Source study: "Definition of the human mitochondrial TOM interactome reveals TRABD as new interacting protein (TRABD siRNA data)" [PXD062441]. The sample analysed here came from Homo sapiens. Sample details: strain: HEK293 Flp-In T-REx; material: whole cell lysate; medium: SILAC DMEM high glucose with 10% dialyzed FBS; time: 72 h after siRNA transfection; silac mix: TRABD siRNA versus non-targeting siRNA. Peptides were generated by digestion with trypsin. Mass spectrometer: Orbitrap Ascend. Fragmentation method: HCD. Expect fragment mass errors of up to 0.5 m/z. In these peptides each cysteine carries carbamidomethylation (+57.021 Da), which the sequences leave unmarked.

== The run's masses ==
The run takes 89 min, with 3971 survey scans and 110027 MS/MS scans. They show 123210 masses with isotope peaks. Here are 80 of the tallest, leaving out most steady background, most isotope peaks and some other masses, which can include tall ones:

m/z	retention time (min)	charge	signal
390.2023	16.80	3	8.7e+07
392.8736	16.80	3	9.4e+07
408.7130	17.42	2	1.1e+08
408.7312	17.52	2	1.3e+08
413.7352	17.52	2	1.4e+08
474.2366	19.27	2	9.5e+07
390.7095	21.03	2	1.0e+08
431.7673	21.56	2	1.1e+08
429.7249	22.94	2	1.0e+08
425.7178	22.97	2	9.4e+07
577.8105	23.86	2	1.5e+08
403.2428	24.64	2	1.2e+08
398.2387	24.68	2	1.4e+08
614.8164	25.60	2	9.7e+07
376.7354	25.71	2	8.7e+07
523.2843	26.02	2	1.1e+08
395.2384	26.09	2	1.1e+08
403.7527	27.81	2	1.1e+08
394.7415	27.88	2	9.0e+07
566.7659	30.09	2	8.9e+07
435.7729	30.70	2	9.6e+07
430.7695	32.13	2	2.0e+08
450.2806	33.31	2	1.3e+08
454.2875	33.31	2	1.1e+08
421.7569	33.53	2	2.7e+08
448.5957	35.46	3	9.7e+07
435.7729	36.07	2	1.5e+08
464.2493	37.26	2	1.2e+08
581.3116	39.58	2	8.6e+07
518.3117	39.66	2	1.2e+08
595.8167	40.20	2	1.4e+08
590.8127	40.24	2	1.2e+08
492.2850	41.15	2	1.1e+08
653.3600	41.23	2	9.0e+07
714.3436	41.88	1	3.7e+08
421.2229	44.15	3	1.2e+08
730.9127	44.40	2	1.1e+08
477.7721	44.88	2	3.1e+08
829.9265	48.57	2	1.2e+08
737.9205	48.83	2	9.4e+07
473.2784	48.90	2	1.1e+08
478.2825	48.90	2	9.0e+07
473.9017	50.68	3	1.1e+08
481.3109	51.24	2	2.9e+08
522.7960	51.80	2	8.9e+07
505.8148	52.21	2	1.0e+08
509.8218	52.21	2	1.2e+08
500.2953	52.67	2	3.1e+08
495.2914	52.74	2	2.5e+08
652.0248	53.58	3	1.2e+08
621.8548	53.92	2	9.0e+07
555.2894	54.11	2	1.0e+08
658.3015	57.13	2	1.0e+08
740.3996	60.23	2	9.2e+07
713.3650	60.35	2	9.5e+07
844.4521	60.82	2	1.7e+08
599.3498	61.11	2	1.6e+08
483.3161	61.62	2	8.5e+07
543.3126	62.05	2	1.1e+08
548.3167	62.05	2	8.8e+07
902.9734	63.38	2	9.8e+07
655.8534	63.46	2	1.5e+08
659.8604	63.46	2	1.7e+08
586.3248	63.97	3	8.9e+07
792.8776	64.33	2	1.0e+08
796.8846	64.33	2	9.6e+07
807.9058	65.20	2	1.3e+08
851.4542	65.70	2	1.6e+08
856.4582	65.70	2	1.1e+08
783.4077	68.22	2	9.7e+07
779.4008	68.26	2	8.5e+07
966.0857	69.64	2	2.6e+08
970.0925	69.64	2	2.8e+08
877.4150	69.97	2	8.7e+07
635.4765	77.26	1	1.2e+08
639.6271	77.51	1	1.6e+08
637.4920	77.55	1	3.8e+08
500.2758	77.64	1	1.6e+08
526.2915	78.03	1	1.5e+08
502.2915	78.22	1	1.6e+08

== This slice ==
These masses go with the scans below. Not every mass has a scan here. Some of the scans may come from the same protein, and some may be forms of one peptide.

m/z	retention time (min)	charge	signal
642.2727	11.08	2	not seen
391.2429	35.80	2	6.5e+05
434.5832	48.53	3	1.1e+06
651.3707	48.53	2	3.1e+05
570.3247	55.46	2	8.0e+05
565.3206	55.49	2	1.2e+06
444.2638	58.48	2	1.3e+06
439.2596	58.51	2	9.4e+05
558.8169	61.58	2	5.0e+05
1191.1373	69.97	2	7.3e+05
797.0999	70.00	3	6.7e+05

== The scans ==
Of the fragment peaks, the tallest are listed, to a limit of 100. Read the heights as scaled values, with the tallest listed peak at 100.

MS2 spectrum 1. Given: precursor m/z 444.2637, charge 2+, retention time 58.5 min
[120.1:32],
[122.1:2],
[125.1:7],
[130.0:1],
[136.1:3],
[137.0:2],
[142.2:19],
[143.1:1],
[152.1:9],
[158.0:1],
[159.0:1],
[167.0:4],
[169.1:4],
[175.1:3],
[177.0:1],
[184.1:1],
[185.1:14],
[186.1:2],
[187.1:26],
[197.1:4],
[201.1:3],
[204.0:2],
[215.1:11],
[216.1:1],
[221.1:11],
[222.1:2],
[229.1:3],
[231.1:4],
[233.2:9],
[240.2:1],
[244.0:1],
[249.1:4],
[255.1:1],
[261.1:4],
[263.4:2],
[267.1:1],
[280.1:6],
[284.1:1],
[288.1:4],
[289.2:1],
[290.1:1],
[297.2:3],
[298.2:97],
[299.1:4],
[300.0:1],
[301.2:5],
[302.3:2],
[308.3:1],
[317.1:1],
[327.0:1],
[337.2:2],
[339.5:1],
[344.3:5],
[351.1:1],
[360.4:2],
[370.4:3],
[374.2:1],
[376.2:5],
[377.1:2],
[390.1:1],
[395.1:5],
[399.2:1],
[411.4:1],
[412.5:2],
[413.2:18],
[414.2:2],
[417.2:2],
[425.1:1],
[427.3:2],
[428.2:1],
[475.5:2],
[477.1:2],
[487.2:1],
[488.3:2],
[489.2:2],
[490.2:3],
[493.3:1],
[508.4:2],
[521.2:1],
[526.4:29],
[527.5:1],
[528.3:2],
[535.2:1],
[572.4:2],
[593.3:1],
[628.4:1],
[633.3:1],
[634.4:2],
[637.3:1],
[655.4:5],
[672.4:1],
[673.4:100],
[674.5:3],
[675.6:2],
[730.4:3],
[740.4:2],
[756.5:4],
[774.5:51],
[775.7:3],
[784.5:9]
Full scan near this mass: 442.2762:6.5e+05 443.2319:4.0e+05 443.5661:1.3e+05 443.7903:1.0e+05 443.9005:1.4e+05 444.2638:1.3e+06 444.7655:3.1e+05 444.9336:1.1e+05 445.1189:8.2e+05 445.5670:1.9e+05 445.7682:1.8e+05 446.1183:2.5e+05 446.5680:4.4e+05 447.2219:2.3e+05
Ranking:
1) LTFLDLR(+10) (firm, 99%)
Source protein: Leucine-rich repeat-containing protein 40 (LRRC40, Q9H9A6)
Ion assignments:
y1: 185.1
y2: 298.2
y3: 413.2
y4: 526.4
y5: 673.4
y6: 774.5
b2: 215.1
y2-H2O: 280.1
y4-H2O: 508.4
y5-H2O: 655.4
y6-H2O: 756.5
b2-H2O: 197.1
b3-H2O: 344.3
a2: 187.1
imm. F: 120.1
y3 isotope: 414.2
y4 isotope: 527.5
y5 isotope: 674.5
y6 isotope: 775.7

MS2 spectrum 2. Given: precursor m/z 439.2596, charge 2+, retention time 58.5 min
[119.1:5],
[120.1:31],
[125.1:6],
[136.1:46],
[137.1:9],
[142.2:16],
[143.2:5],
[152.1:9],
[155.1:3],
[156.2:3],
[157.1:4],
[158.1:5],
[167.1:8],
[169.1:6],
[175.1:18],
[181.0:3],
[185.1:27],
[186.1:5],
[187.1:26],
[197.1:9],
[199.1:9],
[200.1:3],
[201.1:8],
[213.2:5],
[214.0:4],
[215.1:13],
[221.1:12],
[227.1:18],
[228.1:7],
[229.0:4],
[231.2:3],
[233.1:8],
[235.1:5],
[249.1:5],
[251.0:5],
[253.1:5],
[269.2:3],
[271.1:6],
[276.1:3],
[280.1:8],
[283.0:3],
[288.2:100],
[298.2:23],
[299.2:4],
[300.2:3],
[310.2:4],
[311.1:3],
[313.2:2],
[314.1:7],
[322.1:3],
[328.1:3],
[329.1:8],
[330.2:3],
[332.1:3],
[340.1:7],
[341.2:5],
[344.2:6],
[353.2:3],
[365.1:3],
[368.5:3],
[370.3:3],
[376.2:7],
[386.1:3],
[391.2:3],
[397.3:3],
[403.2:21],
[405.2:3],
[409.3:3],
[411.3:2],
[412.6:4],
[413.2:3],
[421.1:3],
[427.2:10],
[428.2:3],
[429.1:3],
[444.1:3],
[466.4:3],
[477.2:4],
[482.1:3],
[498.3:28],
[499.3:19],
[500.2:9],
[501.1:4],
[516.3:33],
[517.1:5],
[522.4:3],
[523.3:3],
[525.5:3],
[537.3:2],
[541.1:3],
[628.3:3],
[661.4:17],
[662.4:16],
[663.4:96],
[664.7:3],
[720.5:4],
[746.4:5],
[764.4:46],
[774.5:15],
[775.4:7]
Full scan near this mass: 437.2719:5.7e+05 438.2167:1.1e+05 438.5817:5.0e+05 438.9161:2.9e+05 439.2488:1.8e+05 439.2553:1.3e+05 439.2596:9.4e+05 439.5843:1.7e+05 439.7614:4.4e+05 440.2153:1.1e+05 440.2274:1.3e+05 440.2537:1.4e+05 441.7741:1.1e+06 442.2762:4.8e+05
Relative to scan 1, this peptide measures about 10.01 Da lighter. Shared peaks include that scan's b2. Shifted by that mass: that scan's y1 to 175.1, y2 to 288.2, y3 to 403.2, y4 to 516.3, y5 to 663.4.
Ranking:
1) LTFLDLR (firm, 99%)
Source protein: Leucine-rich repeat-containing protein 40 (LRRC40, Q9H9A6)
Ion assignments:
y1: 175.1
y2: 288.2
y3: 403.2
y4: 516.3
y5: 663.4
y6: 764.4
b2: 215.1
y1-H2O: 157.1
y1-NH3: 158.1
y4-H2O: 498.3
y6-H2O: 746.4
b2-H2O: 197.1
b3-H2O: 344.2
a2: 187.1
imm. F: 120.1

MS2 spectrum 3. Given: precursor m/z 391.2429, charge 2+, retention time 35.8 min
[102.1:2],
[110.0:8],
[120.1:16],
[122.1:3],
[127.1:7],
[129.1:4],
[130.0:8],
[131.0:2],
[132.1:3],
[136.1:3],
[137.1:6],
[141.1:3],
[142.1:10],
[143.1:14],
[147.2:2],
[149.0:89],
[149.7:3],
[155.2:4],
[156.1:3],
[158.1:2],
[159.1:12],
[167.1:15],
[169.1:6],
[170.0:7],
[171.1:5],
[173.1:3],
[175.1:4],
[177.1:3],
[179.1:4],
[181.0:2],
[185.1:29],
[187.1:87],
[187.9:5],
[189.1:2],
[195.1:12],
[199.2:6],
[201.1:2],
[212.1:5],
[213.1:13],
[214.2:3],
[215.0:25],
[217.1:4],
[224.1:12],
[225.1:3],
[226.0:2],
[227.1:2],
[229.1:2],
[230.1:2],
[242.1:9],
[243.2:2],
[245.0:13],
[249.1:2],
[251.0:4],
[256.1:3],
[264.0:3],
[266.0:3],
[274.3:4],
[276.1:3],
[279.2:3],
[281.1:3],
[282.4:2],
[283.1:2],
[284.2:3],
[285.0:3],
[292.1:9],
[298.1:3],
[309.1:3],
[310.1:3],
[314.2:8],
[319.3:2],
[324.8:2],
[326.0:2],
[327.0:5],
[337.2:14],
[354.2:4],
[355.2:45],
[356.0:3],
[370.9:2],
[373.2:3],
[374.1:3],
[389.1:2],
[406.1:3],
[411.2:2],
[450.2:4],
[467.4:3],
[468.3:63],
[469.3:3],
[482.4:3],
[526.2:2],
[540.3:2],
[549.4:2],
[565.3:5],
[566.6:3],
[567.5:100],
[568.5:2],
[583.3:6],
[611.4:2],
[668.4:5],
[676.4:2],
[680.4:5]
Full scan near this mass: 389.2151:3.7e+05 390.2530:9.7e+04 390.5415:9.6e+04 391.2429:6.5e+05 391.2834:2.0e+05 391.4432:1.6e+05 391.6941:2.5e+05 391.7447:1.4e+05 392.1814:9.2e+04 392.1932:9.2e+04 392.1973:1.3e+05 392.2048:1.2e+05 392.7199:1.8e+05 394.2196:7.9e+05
Ranking:
1) DVVILGR(+10) (firm, 99%)
Source protein: Protein O-GlcNAcase (OGA, O60502)
Ion assignments:
y1: 185.1
y2: 242.1
y3: 355.2
y4: 468.3
y5: 567.5
b2: 215.0
b3: 314.2
b5: 540.3
y1-H2O: 167.1
y2-H2O: 224.1
y3-H2O: 337.2
a2: 187.1
y3 isotope: 356.0
y4 isotope: 469.3
y5 isotope: 568.5

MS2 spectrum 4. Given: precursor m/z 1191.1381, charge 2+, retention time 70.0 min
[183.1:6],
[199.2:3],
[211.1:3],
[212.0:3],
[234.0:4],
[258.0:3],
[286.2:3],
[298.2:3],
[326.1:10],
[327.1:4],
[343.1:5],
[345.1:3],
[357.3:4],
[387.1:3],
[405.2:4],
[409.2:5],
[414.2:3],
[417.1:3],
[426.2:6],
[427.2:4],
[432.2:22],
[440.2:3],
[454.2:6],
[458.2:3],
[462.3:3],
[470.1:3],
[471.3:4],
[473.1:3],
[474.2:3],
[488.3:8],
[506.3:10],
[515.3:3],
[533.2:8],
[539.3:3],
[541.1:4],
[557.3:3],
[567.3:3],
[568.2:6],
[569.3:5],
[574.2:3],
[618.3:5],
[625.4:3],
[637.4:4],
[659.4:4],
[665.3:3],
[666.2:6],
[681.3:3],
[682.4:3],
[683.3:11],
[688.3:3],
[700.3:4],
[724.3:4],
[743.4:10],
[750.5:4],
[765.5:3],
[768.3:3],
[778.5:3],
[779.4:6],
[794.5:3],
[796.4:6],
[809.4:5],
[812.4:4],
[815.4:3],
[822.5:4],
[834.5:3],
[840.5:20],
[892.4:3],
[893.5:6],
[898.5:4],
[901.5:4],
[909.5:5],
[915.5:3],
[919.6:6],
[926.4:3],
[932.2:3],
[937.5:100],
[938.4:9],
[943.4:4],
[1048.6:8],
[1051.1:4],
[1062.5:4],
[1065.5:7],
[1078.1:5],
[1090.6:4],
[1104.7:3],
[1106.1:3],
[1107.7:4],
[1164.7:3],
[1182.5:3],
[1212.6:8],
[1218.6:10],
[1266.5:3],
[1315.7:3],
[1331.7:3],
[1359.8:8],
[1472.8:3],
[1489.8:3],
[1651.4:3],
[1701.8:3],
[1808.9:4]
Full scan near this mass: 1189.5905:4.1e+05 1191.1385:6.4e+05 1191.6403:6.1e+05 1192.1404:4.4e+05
Ranking:
1) LLPIDGANDLFFQPPPLTPTSK (firm, 99%)
Source protein: Protein O-GlcNAcase (OGA, O60502)
Ion assignments:
y2: 234.0
y4: 432.2
y5: 533.2
y7: 743.4
y8: 840.5
y9: 937.5
y10: 1065.5
y11: 1212.6
y12: 1359.8
y13: 1472.8
y15: 1701.8
y17²⁺: 915.5
b9: 909.5
y4-H2O: 414.2
y5-H2O: 515.3
y8-H2O: 822.5
y9-H2O: 919.6
y10-NH3: 1048.6
b9-NH3: 892.4
a2: 199.2
y9 isotope: 938.4

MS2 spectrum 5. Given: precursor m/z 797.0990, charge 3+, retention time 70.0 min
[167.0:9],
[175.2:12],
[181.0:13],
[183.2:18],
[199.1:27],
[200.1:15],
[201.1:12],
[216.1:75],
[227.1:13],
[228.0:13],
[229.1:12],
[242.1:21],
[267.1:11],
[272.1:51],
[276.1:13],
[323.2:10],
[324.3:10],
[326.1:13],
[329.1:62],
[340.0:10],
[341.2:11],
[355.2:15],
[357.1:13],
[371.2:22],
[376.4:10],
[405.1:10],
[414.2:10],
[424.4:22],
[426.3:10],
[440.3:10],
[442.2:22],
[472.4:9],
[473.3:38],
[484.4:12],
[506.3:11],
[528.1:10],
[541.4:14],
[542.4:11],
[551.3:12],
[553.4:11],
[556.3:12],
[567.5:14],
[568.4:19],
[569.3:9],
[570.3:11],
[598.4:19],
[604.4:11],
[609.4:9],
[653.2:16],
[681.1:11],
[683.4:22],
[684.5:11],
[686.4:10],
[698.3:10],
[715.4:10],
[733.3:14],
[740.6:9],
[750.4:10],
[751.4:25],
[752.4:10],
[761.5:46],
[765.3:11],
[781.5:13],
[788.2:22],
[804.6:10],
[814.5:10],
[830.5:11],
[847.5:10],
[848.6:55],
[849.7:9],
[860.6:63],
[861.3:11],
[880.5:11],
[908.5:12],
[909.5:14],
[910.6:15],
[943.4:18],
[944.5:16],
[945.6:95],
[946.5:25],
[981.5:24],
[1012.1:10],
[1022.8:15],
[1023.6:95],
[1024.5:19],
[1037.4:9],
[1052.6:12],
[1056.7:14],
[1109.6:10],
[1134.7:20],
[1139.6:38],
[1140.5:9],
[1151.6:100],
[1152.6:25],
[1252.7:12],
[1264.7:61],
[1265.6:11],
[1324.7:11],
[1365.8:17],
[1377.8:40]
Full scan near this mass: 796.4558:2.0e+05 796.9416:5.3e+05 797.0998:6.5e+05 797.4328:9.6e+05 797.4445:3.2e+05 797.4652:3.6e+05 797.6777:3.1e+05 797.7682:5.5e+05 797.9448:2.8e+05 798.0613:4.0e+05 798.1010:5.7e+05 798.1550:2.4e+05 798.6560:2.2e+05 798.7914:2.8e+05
Against scan 4, the neutral mass is about 8.01 Da heavier. The peaks in common include scan 4's b9. Moved by the same mass: that scan's y2 to 242.1, y4 to 440.3, y5 to 541.4, y7 to 751.4, y8 to 848.6.
Ranking:
1) LLPIDGANDLFFQPPPLTPTSK(+8) (firm, 99%)
Source protein: Protein O-GlcNAcase (OGA, O60502)
Ion assignments:
y2: 242.1
y4: 440.3
y5: 541.4
y7: 751.4
y8: 848.6
y9: 945.6
y9²⁺: 473.3
b2: 227.1
b3: 324.3
b6: 609.4
b9: 909.5
y8-H2O: 830.5
b11-H2O: 1151.6
a2: 199.1
y7 isotope: 752.4
y8 isotope: 849.7
y9 isotope: 946.5
b11-H2O isotope: 1152.6

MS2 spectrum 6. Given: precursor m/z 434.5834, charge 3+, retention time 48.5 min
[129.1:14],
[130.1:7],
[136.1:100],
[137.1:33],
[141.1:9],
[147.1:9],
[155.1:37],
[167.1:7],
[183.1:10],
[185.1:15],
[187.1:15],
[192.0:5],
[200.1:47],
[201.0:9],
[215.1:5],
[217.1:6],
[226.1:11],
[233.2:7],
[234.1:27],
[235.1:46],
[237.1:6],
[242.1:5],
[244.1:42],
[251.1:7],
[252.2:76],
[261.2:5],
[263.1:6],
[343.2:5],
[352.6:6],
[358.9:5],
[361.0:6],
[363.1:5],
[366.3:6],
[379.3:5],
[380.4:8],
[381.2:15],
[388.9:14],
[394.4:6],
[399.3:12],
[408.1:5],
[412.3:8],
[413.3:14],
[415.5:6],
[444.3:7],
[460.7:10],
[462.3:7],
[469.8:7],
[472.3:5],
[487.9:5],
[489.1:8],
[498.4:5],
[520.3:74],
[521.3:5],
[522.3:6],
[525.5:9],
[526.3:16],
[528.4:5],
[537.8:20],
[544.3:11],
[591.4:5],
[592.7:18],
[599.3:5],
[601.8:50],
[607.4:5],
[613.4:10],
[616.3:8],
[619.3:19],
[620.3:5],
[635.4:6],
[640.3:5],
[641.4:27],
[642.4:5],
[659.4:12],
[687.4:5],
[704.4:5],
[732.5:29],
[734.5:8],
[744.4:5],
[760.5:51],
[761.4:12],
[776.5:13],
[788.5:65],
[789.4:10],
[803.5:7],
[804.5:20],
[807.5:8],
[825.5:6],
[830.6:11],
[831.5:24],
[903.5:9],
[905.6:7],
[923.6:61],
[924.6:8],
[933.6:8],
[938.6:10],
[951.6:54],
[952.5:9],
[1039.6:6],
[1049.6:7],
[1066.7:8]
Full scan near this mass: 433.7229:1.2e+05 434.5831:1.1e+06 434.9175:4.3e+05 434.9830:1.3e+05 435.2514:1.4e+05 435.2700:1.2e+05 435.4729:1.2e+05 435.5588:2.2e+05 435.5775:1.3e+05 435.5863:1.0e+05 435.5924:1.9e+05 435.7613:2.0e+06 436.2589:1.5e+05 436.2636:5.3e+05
Ranking:
1) VYTIR(+10)PYFPK(+8) (firm, 99%)
Source protein: Protein O-GlcNAcase (OGA, O60502)
Ion assignments:
y1: 155.1
y2: 252.2
y3: 399.3
y3²⁺: 200.1
y5: 659.4
y6: 825.5
y6²⁺: 413.3
y7: 938.6
y7²⁺: 469.8
y8: 1039.6
y8²⁺: 520.3
y9²⁺: 601.8
b2: 263.1
b7: 903.5
y2-H2O: 234.1
y3-H2O: 381.2
y4-H2O: 544.3
a2: 235.1
imm. Y: 136.1

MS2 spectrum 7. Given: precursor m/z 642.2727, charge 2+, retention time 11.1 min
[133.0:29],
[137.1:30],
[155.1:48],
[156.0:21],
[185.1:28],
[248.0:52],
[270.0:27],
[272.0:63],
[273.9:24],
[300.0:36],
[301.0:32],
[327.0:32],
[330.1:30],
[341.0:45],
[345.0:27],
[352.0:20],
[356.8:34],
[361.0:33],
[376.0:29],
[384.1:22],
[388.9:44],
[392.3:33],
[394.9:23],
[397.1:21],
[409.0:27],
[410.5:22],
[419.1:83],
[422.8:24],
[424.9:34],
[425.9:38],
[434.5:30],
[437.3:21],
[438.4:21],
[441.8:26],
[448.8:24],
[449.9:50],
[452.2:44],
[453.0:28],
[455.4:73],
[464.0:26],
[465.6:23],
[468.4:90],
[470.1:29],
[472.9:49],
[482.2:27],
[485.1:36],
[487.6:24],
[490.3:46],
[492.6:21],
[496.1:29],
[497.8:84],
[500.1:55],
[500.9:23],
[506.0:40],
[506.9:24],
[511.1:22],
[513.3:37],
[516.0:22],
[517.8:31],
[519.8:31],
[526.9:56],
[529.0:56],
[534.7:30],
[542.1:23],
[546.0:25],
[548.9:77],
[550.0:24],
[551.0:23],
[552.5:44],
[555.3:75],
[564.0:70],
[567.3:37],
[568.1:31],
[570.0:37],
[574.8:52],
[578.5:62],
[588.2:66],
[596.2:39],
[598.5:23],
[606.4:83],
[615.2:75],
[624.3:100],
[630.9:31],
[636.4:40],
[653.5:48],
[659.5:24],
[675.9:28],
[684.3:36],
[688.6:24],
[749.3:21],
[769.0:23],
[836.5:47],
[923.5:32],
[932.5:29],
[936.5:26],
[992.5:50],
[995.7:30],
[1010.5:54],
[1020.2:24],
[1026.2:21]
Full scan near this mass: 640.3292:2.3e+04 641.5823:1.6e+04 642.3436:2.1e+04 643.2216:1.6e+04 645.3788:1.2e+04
Ranking:
1) LCSSSSSDTSSR(+10) (tentative, 55%)
Source protein: Zinc finger C3HC-type protein 1 (ZC3HC1, Q86WB0), if the peptide is right
Ion assignments:
y1: 185.1
y2: 272.0
y7: 749.3
y8: 836.5
y9: 923.5
y10: 1010.5
b3: 361.0

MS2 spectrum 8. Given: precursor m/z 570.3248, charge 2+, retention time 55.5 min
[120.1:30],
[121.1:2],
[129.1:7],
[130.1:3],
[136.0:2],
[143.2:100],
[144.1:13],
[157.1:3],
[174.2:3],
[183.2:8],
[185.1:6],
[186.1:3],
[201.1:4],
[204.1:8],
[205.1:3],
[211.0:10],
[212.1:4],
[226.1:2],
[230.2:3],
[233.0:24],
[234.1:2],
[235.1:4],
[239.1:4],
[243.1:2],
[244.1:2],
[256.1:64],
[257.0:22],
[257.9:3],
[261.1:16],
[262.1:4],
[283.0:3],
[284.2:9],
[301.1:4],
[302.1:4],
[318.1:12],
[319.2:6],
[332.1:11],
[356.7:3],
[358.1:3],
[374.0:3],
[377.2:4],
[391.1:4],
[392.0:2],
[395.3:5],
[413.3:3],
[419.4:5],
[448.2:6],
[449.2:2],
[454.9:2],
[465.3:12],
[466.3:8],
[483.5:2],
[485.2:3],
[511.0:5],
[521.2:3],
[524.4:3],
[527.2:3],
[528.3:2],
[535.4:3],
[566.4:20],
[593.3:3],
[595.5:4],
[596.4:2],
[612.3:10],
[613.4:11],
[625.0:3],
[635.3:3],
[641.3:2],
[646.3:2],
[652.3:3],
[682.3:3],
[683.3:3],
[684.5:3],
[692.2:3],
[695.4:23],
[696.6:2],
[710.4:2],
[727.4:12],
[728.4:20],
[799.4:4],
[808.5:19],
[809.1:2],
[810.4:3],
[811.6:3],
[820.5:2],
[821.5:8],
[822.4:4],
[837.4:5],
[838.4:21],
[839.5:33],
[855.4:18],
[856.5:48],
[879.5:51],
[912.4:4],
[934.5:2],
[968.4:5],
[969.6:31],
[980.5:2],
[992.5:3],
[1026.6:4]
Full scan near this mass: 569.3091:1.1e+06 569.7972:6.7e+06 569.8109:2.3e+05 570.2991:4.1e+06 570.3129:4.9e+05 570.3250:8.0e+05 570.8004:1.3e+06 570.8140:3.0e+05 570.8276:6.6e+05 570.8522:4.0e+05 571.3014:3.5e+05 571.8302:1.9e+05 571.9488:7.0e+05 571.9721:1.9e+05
Ranking:
1) FLALEGNPLR(+10) (firm, 99%)
Source protein: Leucine-rich repeat-containing protein 40 (LRRC40, Q9H9A6)
Ion assignments:
y1: 185.1
y3: 395.3
y5: 566.4
y6: 695.4
y7: 808.5
y8: 879.5
y9: 992.5
b2: 261.1
b3: 332.1
y3-H2O: 377.2
b2-H2O: 243.1
b6-H2O: 613.4
b7-H2O: 727.4
b7-NH3: 728.4
a2: 233.0

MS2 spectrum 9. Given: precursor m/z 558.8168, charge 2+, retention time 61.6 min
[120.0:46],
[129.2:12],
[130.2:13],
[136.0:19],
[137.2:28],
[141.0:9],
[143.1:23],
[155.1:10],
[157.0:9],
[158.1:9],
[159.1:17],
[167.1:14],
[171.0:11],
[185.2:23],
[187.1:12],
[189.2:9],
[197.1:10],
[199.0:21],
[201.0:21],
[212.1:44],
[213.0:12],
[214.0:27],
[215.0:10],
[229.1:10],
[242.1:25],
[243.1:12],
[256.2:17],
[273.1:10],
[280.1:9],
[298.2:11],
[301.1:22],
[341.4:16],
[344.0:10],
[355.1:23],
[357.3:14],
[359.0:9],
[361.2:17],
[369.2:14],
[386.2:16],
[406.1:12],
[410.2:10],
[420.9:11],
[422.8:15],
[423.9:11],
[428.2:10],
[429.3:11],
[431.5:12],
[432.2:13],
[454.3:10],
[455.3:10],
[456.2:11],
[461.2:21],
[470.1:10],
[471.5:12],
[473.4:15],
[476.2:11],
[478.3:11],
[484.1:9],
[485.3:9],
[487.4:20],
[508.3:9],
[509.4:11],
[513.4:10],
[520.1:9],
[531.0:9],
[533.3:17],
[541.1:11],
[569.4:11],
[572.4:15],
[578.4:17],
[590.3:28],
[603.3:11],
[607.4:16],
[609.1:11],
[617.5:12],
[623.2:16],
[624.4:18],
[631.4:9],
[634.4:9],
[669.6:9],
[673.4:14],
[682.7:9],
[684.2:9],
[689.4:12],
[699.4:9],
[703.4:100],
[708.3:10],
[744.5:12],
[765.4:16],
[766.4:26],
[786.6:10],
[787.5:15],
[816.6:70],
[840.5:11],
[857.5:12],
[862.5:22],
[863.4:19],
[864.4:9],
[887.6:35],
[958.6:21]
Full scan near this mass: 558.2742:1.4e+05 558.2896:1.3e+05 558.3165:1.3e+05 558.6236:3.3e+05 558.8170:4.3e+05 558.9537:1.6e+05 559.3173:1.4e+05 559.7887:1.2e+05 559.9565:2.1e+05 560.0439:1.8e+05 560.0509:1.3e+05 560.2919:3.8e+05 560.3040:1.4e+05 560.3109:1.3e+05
Ranking:
1) GTAAILEYLR(+10) (firm, 99%)
Source protein: Leucine-rich repeat-containing protein 40 (LRRC40, Q9H9A6)
Ion assignments:
y1: 185.2
y2: 298.2
y3: 461.2
y4: 590.3
y5: 703.4
y6: 816.6
y7: 887.6
y8: 958.6
b2: 159.1
b4: 301.1
y1-H2O: 167.1
b2-H2O: 141.0
b3-H2O: 212.1
imm. Y: 136.0

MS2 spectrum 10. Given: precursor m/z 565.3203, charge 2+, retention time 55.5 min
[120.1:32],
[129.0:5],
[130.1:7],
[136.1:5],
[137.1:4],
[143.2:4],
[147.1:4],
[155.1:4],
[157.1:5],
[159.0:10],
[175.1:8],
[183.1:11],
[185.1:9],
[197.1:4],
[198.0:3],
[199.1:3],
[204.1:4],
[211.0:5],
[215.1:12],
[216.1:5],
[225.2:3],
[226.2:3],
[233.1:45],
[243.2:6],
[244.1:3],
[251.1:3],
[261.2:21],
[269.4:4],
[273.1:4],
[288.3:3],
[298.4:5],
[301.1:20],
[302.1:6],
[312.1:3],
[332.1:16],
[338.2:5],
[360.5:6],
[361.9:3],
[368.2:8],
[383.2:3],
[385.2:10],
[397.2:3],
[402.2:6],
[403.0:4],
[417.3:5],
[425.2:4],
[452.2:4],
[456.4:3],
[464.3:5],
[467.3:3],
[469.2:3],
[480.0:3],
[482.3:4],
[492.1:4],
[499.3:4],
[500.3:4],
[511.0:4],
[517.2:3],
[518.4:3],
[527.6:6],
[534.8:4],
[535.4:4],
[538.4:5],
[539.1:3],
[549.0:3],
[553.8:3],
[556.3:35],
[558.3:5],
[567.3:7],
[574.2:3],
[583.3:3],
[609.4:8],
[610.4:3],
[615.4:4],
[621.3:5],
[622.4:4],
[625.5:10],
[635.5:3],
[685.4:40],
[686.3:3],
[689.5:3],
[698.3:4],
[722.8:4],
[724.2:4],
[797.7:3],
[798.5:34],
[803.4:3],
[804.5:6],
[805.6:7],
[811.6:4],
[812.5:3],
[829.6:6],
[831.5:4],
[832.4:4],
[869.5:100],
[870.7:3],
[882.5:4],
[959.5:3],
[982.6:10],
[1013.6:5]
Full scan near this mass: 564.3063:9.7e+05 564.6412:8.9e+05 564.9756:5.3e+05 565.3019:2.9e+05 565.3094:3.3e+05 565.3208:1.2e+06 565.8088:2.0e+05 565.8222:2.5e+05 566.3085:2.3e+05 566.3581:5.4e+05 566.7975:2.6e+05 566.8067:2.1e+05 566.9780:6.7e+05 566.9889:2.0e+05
Compared with scan 8, this peptide measures about 10.01 Da lighter. Recurring here: that scan's b2 and b3. Moved by the same mass: scan 8's y1 to 175.1, y3 to 385.2, y6 to 685.4, y7 to 798.5, y8 to 869.5.
Ranking:
1) FLALEGNPLR (firm, 99%)
Source protein: Leucine-rich repeat-containing protein 40 (LRRC40, Q9H9A6)
Ion assignments:
y1: 175.1
y2: 288.3
y3: 385.2
y4: 499.3
y6: 685.4
y7: 798.5
y8: 869.5
y9: 982.6
b2: 261.2
b3: 332.1
y1-H2O: 157.1
y4-NH3: 482.3
b2-H2O: 243.2
a2: 233.1
a4: 417.3
y6 isotope: 686.3
y8 isotope: 870.7

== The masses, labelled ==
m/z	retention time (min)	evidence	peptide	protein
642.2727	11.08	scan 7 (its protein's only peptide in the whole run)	LCSSSSSDTSSR(+10) (uncertain)	ZC3HC1, if the peptide is right (rests on one peptide)
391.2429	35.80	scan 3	DVVILGR(+10)	OGA
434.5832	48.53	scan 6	VYTIR(+10)PYFPK(+8)	OGA
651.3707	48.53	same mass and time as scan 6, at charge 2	VYTIR(+10)PYFPK(+8)	OGA
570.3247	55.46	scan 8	FLALEGNPLR(+10)	LRRC40
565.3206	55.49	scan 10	FLALEGNPLR	LRRC40
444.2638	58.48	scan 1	LTFLDLR(+10)	LRRC40
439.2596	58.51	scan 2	LTFLDLR	LRRC40
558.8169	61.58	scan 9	GTAAILEYLR(+10)	LRRC40
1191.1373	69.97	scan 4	LLPIDGANDLFFQPPPLTPTSK	OGA
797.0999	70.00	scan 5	LLPIDGANDLFFQPPPLTPTSK(+8)	OGA

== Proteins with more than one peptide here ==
- Scans 1, 2, 8, 9 and 10: 3 peptides of Leucine-rich repeat-containing protein 40 (LRRC40, Q9H9A6). These scans cover residues 338-347, 474-480 and 588-597 of its 602 residues.
- Scans 3, 4, 5 and 6: 3 peptides of Protein O-GlcNAcase (OGA, O60502). These scans cover residues 692-723 and 908-914 of its 916 residues.